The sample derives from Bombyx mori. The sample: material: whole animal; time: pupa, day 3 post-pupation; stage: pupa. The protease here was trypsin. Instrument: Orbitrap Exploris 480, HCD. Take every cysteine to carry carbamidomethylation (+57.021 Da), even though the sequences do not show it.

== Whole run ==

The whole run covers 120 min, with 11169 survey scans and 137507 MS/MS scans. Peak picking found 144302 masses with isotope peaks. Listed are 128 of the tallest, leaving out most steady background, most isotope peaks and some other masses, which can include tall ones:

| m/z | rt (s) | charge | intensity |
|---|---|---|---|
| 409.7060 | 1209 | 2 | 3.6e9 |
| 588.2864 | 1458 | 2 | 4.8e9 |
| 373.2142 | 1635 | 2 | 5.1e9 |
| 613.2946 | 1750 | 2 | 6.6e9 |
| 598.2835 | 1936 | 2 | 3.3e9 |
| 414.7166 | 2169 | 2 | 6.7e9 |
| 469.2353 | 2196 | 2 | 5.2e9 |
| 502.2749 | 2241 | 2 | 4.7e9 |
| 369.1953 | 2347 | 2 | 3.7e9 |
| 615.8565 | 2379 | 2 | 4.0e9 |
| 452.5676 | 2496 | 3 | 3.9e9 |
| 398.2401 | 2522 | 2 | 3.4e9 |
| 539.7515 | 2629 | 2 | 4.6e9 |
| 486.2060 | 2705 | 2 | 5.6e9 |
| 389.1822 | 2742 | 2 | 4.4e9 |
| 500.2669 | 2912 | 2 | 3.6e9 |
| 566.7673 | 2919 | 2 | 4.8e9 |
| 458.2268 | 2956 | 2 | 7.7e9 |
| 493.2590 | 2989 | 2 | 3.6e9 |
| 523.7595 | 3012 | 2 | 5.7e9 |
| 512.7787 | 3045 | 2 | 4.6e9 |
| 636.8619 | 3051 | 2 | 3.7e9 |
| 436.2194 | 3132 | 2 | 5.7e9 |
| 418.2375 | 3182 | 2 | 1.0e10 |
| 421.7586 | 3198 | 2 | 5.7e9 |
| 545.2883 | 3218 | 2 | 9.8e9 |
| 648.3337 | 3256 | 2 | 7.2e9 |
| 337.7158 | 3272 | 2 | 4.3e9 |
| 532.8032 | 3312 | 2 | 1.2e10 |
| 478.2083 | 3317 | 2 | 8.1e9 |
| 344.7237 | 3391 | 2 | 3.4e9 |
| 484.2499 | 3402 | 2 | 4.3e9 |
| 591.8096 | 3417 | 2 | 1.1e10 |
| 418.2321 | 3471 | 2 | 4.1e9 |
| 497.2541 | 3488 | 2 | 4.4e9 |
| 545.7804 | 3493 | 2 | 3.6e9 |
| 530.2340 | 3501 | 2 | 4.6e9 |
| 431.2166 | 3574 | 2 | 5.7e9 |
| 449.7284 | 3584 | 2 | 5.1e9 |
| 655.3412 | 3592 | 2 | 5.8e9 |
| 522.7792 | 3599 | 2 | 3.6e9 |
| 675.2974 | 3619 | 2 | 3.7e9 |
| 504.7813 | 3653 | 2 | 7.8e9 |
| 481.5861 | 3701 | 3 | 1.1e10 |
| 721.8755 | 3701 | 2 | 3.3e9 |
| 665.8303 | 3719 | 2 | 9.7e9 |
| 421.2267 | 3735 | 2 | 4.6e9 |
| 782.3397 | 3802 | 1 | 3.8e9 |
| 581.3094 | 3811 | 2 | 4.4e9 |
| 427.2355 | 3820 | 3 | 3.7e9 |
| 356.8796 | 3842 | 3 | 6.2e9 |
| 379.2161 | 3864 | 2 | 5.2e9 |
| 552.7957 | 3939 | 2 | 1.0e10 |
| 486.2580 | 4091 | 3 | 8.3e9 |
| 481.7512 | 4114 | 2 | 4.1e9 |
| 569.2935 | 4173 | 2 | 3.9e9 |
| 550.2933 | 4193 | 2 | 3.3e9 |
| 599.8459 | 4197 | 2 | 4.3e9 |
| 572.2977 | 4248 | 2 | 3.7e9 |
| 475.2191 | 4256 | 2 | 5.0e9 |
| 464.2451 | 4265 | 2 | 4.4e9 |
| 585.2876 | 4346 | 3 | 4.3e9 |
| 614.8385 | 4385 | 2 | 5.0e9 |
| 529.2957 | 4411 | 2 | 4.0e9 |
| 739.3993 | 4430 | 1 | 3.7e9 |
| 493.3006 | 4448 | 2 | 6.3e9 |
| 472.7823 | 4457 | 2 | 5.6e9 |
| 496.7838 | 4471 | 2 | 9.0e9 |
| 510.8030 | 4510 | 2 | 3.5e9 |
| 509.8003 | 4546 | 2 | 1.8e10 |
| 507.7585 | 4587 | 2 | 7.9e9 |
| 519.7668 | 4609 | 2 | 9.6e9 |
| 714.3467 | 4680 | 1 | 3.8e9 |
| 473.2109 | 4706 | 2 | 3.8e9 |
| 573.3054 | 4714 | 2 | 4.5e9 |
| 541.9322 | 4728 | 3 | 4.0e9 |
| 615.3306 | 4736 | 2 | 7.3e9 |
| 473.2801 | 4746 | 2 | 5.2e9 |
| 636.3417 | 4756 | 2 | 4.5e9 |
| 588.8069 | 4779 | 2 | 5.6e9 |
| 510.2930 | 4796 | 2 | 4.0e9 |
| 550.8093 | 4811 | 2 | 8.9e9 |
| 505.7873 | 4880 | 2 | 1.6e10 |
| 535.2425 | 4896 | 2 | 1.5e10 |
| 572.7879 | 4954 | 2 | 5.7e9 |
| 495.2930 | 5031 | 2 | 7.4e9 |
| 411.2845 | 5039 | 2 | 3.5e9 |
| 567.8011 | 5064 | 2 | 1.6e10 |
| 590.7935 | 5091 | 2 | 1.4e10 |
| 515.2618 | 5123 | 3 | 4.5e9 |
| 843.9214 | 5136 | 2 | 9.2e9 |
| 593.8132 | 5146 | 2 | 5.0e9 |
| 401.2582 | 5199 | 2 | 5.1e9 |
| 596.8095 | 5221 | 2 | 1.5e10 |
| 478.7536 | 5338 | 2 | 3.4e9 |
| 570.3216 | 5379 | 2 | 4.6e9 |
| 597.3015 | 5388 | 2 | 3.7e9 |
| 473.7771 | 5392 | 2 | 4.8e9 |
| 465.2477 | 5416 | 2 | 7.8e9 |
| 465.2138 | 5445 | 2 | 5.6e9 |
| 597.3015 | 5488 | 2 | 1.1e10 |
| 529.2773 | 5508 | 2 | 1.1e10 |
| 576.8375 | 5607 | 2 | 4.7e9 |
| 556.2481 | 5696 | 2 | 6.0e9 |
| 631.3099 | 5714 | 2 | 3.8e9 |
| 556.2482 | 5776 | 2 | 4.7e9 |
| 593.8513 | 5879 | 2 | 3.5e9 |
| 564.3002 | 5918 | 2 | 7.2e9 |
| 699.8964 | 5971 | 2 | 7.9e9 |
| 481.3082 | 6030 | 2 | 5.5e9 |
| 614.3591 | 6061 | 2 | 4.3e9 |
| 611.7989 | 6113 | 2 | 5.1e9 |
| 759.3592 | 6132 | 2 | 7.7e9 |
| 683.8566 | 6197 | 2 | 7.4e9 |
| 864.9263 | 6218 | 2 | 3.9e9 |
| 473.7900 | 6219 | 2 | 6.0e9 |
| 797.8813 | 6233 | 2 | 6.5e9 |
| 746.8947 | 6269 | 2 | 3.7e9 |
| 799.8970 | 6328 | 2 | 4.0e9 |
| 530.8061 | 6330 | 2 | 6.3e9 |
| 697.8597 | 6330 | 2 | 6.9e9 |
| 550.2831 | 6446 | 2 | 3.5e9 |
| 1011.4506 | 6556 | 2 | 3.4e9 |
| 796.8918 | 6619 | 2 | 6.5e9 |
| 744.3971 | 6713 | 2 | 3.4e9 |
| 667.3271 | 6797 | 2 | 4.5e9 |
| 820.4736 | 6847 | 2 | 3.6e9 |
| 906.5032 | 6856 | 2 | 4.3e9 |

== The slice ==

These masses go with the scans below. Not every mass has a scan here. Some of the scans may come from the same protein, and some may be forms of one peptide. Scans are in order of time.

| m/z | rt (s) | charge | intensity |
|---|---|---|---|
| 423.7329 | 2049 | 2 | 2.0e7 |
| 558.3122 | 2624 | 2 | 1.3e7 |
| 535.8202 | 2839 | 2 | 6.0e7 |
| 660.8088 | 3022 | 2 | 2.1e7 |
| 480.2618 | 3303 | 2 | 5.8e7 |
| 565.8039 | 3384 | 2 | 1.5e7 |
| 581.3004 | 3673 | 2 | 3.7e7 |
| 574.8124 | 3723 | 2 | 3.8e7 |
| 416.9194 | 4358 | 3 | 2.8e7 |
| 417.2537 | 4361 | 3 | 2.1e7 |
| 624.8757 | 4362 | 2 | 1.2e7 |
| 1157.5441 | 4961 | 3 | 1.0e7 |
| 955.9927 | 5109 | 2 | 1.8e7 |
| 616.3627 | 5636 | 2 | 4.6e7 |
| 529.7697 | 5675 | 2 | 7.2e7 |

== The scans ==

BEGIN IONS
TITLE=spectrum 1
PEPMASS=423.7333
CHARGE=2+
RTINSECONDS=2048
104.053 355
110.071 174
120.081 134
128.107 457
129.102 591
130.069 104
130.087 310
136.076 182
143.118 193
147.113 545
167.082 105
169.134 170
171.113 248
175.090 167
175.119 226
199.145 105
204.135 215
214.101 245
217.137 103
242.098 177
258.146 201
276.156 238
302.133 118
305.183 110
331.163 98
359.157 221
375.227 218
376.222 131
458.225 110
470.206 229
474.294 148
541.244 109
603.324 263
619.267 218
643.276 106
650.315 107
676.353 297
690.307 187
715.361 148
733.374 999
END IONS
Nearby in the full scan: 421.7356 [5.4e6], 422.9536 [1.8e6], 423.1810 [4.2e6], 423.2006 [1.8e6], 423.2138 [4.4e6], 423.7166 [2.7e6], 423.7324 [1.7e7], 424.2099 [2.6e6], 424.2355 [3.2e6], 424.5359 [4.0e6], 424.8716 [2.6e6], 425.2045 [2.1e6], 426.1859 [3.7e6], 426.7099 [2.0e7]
Interpreted peaks:
* 147.113 = y1 +K
* 276.156 = y2 +E
* 375.227 = y3 +V
* 474.294 = y4 +V
* 676.353 = y6 +SD
* 733.374 = y7 +G
* 171.113 = b2 +LG
* 258.146 = b3 +S
* 129.102 = y1-H2O
* 130.087 = y1-NH3
* 715.361 = y7-H2O
* 143.118 = a2
* 302.133 = internal SDV
* 359.157 = internal GSDV
ID: LGSDVVEK
Confidence: almost certain

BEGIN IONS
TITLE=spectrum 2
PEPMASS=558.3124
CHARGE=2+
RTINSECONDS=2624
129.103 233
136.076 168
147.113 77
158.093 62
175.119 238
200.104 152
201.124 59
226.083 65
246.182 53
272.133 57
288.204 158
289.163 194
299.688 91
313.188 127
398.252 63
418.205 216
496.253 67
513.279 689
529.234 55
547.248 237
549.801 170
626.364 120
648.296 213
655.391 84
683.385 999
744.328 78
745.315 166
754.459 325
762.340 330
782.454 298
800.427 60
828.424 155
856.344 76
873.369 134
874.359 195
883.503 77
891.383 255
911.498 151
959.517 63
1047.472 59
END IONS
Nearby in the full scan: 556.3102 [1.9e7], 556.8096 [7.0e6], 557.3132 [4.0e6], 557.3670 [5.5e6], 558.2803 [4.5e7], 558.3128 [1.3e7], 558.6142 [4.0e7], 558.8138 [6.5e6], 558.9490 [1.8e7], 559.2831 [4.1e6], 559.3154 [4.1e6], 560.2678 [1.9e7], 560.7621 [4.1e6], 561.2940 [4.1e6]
Interpreted peaks:
* 175.119 = y1 +R
* 288.204 = y2 +L
* 959.517 = y9
* 828.424 = b8
* 158.093 = y1-NH3
* 800.427 = a8
* 549.801 = precursor-NH3²⁺
ID: RSGELVGELR
Confidence: more likely than not
Could also be: RNEVTVELR (less likely)
The evidence is split between these peptides.
Likely interfering peptide: RLQDIGVENTEENR, charge 3, m/z 558.28; its peaks: y2 289.163, b3 398.252, y3 418.205, b4 513.279, y4 547.248, b5 626.364, y5 648.296, b6 683.385, y6 762.340, b7 782.454, y7 891.383, b8 911.498, y9 1047.472

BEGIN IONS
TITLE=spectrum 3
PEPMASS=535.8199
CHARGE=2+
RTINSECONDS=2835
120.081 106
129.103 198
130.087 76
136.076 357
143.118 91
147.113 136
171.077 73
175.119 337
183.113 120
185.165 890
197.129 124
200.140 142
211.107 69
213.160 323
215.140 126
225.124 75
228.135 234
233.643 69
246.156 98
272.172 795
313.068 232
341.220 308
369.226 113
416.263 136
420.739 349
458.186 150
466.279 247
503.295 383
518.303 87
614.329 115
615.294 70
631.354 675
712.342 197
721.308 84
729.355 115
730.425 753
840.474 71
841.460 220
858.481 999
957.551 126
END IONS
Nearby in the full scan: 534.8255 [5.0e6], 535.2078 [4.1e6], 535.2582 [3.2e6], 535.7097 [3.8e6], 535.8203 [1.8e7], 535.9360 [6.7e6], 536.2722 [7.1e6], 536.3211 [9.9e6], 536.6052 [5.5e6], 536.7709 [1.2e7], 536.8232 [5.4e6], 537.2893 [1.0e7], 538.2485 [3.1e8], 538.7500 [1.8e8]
Interpreted peaks:
* 175.119 = y1 +R
* 246.156 = y2 +A
* 416.263 = y4 +GI
* 503.295 = y5 +S
* 631.354 = y6 +Q
* 730.425 = y7 +V
* 858.481 = y8 +Q
* 957.551 = y9 +V
* 213.160 = b2 +IV
* 341.220 = b3 +Q
* 614.329 = y6-NH3
* 840.474 = y8-H2O
* 841.460 = y8-NH3
* 420.739 = y8-H2O²⁺
* 185.165 = a2
* 200.140 = internal VQ-CO
* 228.135 = internal VQ
ID: IVQVQSGIAR
Confidence: almost certain

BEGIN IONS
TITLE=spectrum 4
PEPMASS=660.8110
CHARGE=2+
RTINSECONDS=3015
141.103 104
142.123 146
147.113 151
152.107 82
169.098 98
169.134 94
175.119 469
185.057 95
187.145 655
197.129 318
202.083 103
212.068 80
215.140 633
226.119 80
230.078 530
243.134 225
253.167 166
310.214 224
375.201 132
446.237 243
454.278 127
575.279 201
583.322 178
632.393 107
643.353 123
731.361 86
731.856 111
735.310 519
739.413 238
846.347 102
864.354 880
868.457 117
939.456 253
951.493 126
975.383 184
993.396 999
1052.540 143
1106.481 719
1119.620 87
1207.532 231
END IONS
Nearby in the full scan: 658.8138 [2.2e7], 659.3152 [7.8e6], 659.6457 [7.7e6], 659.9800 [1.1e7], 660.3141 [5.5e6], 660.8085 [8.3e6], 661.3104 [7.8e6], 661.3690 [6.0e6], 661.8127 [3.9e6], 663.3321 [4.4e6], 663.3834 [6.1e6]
Interpreted peaks:
* 175.119 = y1 +R
* 375.201 = y3 +AE
* 446.237 = y4 +A
* 575.279 = y5 +E
* 735.310 = y6 +C
* 864.354 = y7 +E
* 993.396 = y8 +E
* 1106.481 = y9 +L
* 1207.532 = y10 +T
* 215.140 = b2 +LT
* 846.347 = y7-H2O
* 975.383 = y8-H2O
* 197.129 = b2-H2O
* 310.214 = b3-H2O
* 187.145 = a2
* 243.134 = internal LE
ID: LTLEECEAAER
Confidence: almost certain

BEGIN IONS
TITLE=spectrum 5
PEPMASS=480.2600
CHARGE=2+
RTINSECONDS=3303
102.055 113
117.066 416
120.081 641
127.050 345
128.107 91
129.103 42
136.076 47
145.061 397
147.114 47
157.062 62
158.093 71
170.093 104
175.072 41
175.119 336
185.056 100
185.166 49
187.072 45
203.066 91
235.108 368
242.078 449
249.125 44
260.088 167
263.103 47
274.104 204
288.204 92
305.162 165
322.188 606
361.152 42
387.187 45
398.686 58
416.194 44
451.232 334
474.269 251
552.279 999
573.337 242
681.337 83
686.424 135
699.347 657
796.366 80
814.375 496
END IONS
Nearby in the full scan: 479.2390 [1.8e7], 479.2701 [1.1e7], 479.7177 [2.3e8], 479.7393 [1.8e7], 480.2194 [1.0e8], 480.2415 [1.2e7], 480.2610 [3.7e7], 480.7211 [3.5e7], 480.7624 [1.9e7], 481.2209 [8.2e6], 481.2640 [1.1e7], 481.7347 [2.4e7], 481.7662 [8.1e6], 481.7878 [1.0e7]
Interpreted peaks:
* 175.119 = y1 +R
* 288.204 = y2 +L
* 474.269 = y4 +GE
* 573.337 = y5 +V
* 686.424 = y6 +L
* 145.061 = b2 +SG
* 274.104 = b3 +E
* 387.187 = b4 +L
* 158.093 = y1-NH3
* 127.050 = b2-H2O
* 117.066 = a2
* 102.055 = immonium E
ID: SGELVGELR
Confidence: almost certain
Likely interfering peptide: GSDFTEFR, charge 2, m/z 479.72; its peaks: b3 260.088, y2 322.188, y3 451.232, y4 552.279, y5 699.347, y6 814.375

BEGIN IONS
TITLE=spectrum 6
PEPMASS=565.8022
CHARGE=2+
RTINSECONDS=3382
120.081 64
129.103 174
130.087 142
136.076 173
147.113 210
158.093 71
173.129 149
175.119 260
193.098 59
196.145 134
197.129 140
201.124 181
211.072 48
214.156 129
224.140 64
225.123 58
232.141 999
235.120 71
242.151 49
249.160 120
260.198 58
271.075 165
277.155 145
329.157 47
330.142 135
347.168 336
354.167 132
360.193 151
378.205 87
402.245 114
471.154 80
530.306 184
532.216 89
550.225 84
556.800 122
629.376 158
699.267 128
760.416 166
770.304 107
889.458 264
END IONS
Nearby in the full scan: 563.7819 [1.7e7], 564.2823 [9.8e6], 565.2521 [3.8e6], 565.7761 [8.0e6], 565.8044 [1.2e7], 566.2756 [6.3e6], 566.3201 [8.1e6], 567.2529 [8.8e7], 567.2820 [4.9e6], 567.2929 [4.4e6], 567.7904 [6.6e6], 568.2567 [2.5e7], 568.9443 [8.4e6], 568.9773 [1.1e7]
Interpreted peaks:
* 175.119 = y1 +R
* 402.245 = y4 +GAV
* 530.306 = y5 +Q
* 629.376 = y6 +V
* 760.416 = y7 +M
* 889.458 = y8 +E
* 242.151 = b2 +QL
* 158.093 = y1-NH3
* 224.140 = b2-H2O
* 225.123 = b2-NH3
* 354.167 = b3-NH3
* 214.156 = a2
* 556.800 = precursor-H2O²⁺
ID: QLEMVQGAVR
Confidence: almost certain

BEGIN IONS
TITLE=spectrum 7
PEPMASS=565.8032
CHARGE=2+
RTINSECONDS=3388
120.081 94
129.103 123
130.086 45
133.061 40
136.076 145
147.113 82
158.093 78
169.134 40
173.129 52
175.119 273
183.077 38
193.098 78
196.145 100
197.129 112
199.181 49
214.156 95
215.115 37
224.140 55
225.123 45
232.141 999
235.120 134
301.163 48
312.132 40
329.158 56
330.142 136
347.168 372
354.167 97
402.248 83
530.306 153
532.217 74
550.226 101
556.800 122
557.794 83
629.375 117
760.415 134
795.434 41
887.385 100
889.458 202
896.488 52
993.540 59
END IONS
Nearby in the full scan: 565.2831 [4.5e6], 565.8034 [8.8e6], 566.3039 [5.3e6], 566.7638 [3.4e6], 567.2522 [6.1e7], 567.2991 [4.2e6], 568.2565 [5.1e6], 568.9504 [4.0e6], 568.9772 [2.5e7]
The same precursor as scan 6 and at about the same time. Recurring here: that scan's y1, y4, y5, y6, y7 and y8.
Interpreted peaks:
* 175.119 = y1 +R
* 402.248 = y4 +GAV
* 530.306 = y5 +Q
* 629.375 = y6 +V
* 760.415 = y7 +M
* 889.458 = y8 +E
* 158.093 = y1-NH3
* 224.140 = b2-H2O
* 225.123 = b2-NH3
* 354.167 = b3-NH3
* 214.156 = a2
* 556.800 = precursor-H2O²⁺
ID: QLEMVQGAVR
Confidence: almost certain

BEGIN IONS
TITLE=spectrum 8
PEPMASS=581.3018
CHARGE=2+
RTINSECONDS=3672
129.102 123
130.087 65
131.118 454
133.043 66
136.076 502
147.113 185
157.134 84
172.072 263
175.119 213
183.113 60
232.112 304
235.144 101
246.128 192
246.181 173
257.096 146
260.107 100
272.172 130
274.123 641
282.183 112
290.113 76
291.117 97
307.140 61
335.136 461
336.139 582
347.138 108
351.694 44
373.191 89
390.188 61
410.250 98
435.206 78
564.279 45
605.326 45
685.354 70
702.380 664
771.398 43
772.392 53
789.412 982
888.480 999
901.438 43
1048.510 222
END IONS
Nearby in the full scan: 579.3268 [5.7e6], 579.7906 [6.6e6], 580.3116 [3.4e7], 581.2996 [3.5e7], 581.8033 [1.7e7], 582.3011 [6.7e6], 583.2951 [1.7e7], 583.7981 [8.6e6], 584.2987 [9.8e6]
Interpreted peaks:
* 175.119 = y1 +R
* 605.326 = y5
* 702.380 = y6 +P
* 351.694 = y6²⁺
* 789.412 = y7 +S
* 888.480 = y8 +V
* 1048.510 = y9 +C
* 274.123 = b2 +IC
* 373.191 = b3 +V
* 685.354 = y6-NH3
* 771.398 = y7-H2O
* 772.392 = y7-NH3
* 246.128 = a2
* 232.112 = internal CV-CO
* 260.107 = internal CV
* 347.138 = internal CVS
* 133.043 = immonium C(cam)
ID: ICVSPTSLER
Confidence: almost certain

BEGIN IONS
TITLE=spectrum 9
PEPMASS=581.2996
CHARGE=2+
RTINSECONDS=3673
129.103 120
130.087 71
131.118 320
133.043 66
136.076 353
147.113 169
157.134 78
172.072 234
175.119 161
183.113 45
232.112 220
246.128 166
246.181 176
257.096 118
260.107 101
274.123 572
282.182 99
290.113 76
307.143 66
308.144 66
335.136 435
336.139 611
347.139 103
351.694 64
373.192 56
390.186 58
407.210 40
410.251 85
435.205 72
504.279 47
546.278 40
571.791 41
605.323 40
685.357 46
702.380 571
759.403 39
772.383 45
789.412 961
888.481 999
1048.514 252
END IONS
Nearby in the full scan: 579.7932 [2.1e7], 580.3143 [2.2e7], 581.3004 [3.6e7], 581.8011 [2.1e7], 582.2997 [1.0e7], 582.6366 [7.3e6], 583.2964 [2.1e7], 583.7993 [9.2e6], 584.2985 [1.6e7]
The same precursor as scan 8 and at about the same time. The peaks in common include scan 8's b3, y1, y5, y6, y6²⁺, y7, y8 and y9.
Interpreted peaks:
* 175.119 = y1 +R
* 504.279 = y4 +SLE
* 605.323 = y5 +T
* 702.380 = y6 +P
* 351.694 = y6²⁺
* 789.412 = y7 +S
* 888.481 = y8 +V
* 1048.514 = y9 +C
* 274.123 = b2 +IC
* 373.192 = b3 +V
* 685.357 = y6-NH3
* 772.383 = y7-NH3
* 246.128 = a2
* 232.112 = internal CV-CO
* 260.107 = internal CV
* 347.139 = internal CVS
* 133.043 = immonium C(cam)
ID: ICVSPTSLER
Confidence: almost certain

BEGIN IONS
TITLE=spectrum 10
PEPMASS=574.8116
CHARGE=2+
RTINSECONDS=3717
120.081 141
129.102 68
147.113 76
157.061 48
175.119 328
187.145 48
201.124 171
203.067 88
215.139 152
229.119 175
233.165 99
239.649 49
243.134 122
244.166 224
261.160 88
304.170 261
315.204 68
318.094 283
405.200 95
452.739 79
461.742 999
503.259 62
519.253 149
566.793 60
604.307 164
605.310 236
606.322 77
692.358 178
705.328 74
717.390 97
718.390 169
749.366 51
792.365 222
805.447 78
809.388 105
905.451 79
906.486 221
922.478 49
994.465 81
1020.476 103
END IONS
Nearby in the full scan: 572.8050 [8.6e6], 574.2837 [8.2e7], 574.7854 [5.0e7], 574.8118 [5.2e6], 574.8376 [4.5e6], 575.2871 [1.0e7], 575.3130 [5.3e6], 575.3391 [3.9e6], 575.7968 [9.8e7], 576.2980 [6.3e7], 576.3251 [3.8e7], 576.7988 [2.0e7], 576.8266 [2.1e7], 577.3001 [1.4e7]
Interpreted peaks:
* 175.119 = y1 +R
* 692.358 = y6
* 805.447 = y7 +L
* 906.486 = y8 +T
* 243.134 = b2 +LE
* 215.139 = a2
ID: LETLSESLTR
Confidence: highly likely
Likely interfering peptide: SDDLLTAAADR, charge 2, m/z 574.28; its peaks: b2 203.067, b3 318.094, y5 503.259, y6 604.307, y7 717.390

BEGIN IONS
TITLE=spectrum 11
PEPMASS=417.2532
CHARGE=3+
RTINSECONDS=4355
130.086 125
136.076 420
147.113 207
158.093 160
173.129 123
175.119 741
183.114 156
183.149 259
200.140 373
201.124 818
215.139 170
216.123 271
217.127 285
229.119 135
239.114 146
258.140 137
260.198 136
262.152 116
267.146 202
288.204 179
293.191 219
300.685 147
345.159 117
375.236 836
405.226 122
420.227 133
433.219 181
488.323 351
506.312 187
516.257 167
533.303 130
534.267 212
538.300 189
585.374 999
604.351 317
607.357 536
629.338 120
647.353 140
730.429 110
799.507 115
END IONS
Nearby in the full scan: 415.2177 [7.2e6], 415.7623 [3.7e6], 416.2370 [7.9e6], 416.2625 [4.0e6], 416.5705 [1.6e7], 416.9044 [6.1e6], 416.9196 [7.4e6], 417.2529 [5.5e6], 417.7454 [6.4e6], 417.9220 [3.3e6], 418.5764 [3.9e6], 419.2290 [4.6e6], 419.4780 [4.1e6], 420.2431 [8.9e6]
Interpreted peaks:
* 175.119 = y1 +R
* 288.204 = y2 +L
* 375.236 = y3 +S
* 488.323 = y4 +I
* 585.374 = y5 +P
* 293.191 = y5²⁺
* 799.507 = y7 +TL
* 158.093 = y1-NH3
* 433.219 = b4-NH3
* 534.267 = b5-NH3
* 267.146 = b5-H2O²⁺
* 647.353 = b6-NH3
* 173.129 = internal IS-CO
* 183.114 = internal IS-H2O
* 201.124 = internal IS
* 215.139 = internal TL
* 239.114 = internal HT
ID: QALHTLPISLR via the M+1 peak
Confidence: almost certain

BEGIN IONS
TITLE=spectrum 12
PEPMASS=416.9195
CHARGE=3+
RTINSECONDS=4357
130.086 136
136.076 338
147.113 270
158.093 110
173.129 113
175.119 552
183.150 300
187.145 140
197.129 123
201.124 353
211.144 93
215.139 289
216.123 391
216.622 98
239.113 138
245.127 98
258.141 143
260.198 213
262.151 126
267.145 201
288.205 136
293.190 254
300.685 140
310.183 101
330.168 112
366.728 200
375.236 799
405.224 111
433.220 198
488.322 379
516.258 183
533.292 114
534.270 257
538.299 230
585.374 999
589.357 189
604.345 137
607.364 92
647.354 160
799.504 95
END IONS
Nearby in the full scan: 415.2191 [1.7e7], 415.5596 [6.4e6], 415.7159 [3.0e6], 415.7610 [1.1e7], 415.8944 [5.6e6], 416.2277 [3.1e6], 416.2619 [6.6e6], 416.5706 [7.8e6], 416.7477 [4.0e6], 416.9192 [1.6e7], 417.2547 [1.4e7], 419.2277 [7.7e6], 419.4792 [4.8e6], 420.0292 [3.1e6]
Interpreted peaks:
* 175.119 = y1 +R
* 288.205 = y2 +L
* 375.236 = y3 +S
* 488.322 = y4 +I
* 585.374 = y5 +P
* 293.190 = y5²⁺
* 799.504 = y7 +TL
* 158.093 = y1-NH3
* 433.220 = b4-NH3
* 216.622 = b4-H2O²⁺
* 534.270 = b5-NH3
* 267.145 = b5-H2O²⁺
* 647.354 = b6-NH3
* 173.129 = internal IS-CO
* 183.150 = internal LP-CO
* 187.145 = internal TL-CO
* 197.129 = internal TL-H2O
* 201.124 = internal IS
* 211.144 = internal LP
* 215.139 = internal TL
* 239.113 = internal HT
ID: QALHTLPISLR
Confidence: almost certain

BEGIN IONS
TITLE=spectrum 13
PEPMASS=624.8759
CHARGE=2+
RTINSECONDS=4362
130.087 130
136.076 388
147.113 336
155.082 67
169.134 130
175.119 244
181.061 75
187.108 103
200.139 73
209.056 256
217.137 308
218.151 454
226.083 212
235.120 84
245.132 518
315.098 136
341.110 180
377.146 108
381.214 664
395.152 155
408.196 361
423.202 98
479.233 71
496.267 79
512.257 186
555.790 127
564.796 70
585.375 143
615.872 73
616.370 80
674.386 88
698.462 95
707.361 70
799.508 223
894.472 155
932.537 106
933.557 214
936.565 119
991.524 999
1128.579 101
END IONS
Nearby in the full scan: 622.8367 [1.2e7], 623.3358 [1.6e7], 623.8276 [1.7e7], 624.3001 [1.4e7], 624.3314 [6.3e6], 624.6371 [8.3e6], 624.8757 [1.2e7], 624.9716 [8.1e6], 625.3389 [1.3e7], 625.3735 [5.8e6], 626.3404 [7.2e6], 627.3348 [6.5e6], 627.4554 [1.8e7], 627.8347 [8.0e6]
The same neutral mass as scan 12, at another charge and at about the same time. Shared peaks include scan 12's y1, y5 and y7.
Interpreted peaks:
* 175.119 = y1 +R
* 585.375 = y5
* 698.462 = y6 +L
* 799.508 = y7 +T
* 936.565 = y8 +H
* 615.872 = precursor-H2O²⁺
* 616.370 = precursor-NH3²⁺
ID: QALHTLPISLR
Confidence: almost certain
Likely interfering peptide: ENDVDAVHPGYGLLSER, charge 3, m/z 624.30; its peaks: y6 674.386, y8 894.472, y9 991.524, y10 1128.579

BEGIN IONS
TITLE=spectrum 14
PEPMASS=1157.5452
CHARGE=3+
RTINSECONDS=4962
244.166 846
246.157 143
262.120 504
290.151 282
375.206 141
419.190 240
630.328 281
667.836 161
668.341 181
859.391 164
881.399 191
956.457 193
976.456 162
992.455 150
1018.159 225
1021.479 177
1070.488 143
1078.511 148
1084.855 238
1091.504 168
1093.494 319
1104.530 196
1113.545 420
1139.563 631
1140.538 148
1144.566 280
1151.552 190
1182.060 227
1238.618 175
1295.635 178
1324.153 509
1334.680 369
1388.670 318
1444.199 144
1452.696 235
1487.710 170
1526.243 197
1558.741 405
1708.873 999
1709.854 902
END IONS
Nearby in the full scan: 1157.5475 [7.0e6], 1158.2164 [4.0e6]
Interpreted peaks:
* 246.157 = y2 +AR
* 375.206 = y3 +E
* 976.456 = y8
* 1104.530 = y9 +Q
* 1487.710 = y13
* 1558.741 = y14 +A
* 1021.479 = y18²⁺
* 1113.545 = y20²⁺ +AL
* 1182.060 = y21²⁺ +H
* 1238.618 = y22²⁺ +L
* 1295.635 = y23²⁺ +N
* 1324.153 = y24²⁺ +G
* 1388.670 = y25²⁺ +E
* 1452.696 = y26²⁺ +Q
* 1526.243 = y27²⁺ +F
* 290.151 = b3 +AFA
* 419.190 = b4 +E
* 956.457 = b17²⁺
* 1444.199 = y26-NH3²⁺
* 1151.552 = precursor-NH3³⁺
ID: AFAEFQEGNLHALRPDDAPNTAQACLEQEAR via the M+1 peak
Confidence: almost certain

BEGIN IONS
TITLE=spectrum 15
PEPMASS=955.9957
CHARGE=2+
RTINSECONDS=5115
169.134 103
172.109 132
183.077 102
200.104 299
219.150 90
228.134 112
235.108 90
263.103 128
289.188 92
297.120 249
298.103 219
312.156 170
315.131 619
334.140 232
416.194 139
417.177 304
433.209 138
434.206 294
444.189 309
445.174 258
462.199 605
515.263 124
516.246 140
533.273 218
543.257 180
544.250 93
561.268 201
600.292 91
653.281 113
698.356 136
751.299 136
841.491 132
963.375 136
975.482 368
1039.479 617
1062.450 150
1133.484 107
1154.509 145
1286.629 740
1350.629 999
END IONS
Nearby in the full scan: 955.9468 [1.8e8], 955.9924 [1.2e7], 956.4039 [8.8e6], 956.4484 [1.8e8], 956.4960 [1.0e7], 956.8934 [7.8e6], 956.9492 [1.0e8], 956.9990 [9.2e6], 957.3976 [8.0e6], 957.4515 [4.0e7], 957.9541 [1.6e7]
Interpreted peaks:
* 841.491 = y8
ID: DAAAPLEATTEPSVAAQLR
Confidence: about even
Likely interfering peptide: QADFVPVDPEDM[+15.9949]YVAAK, charge 2, m/z 955.95; its peaks: b2 200.104, y3 289.188, b3 315.131, b4 462.199, b5 561.268, y6 698.356, y9 1039.479, y10 1154.509, y12 1350.629

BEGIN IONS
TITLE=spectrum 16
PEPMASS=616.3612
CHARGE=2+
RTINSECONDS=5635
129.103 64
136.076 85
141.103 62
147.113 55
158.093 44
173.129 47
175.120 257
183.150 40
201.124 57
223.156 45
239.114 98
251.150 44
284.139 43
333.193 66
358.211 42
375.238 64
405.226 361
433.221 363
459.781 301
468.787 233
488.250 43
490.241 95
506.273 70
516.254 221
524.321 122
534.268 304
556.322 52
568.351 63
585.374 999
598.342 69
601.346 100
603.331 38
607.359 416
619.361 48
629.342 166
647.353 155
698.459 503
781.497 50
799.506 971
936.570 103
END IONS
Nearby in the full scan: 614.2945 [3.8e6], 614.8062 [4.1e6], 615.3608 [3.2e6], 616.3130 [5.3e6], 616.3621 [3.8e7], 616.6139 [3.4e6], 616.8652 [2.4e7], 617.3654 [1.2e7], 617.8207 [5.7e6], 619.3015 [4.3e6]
Relative to scan 12, this peptide measures about 17.03 Da lighter. Recurring here: that scan's y1, y3, y5 and y7.
Interpreted peaks:
* 175.120 = y1 +R
* 375.238 = y3 +SL
* 585.374 = y5 +PI
* 698.459 = y6 +L
* 799.506 = y7 +T
* 936.570 = y8 +H
* 468.787 = y8²⁺
* 433.221 = b4
* 534.268 = b5 +T
* 647.353 = b6 +L
* 158.093 = y1-NH3
* 358.211 = y3-NH3
* 568.351 = y5-NH3
* 781.497 = y7-H2O
* 459.781 = y8-H2O²⁺
* 516.254 = b5-H2O
* 629.342 = b6-H2O
* 405.226 = a4
* 506.273 = a5
* 619.361 = a6
* 607.359 = precursor-H2O²⁺
* 173.129 = internal IS-CO
* 201.124 = internal IS
* 223.156 = internal LH-CO
* 239.114 = internal HT
* 251.150 = internal LH
ID: [-17.0265]-QALHTLPISLR
Confidence: almost certain

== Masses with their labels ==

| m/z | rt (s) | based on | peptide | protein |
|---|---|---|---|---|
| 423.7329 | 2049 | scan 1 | LGSDVVEK | Nesprin-1 (A0A8R2LZD3) |
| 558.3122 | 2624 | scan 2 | RSGELVGELR (uncertain) | Nesprin-1 (A0A8R2LZD3), if the peptide is right |
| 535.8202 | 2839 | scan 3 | IVQVQSGIAR | Nesprin-1 (A0A8R2LZD3) |
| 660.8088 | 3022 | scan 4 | LTLEECEAAER | Nesprin-1 (A0A8R2LZD3) |
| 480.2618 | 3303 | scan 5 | SGELVGELR | Nesprin-1 (A0A8R2LZD3) |
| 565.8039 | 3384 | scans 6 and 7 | QLEMVQGAVR | Nesprin-1 (A0A8R2LZD3) |
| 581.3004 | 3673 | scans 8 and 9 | ICVSPTSLER | Nesprin-1 (A0A8R2LZD3) |
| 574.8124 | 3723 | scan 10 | LETLSESLTR | Nesprin-1 (A0A8R2LZD3) |
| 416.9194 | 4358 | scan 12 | QALHTLPISLR | Nesprin-1 (A0A8R2LZD3) |
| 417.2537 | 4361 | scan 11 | QALHTLPISLR via the M+1 peak | Nesprin-1 (A0A8R2LZD3) |
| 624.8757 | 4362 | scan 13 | QALHTLPISLR | Nesprin-1 (A0A8R2LZD3) |
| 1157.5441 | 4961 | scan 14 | AFAEFQEGNLHALRPDDAPNTAQACLEQEAR via the M+1 peak | Nesprin-1 (A0A8R2LZD3) |
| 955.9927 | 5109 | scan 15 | DAAAPLEATTEPSVAAQLR (uncertain) | Nesprin-1 (A0A8R2LZD3), if the peptide is right |
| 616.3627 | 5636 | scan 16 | [-17.0265]-QALHTLPISLR | Nesprin-1 (A0A8R2LZD3) |
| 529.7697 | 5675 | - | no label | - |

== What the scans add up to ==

- Scans 1, 3, 4, 5, 6, 7, 8, 9, 10, 11, 12, 13, 14 and 16: 9 peptides of Nesprin-1 (A0A8R2LZD3). These scans cover residues 15297-15306, 15316-15334, 15358-15378, 15414-15423, 15450-15459, 15461-15469 and 15531-15561 of its 16957 residues. Scans 2 and 15 may belong here too.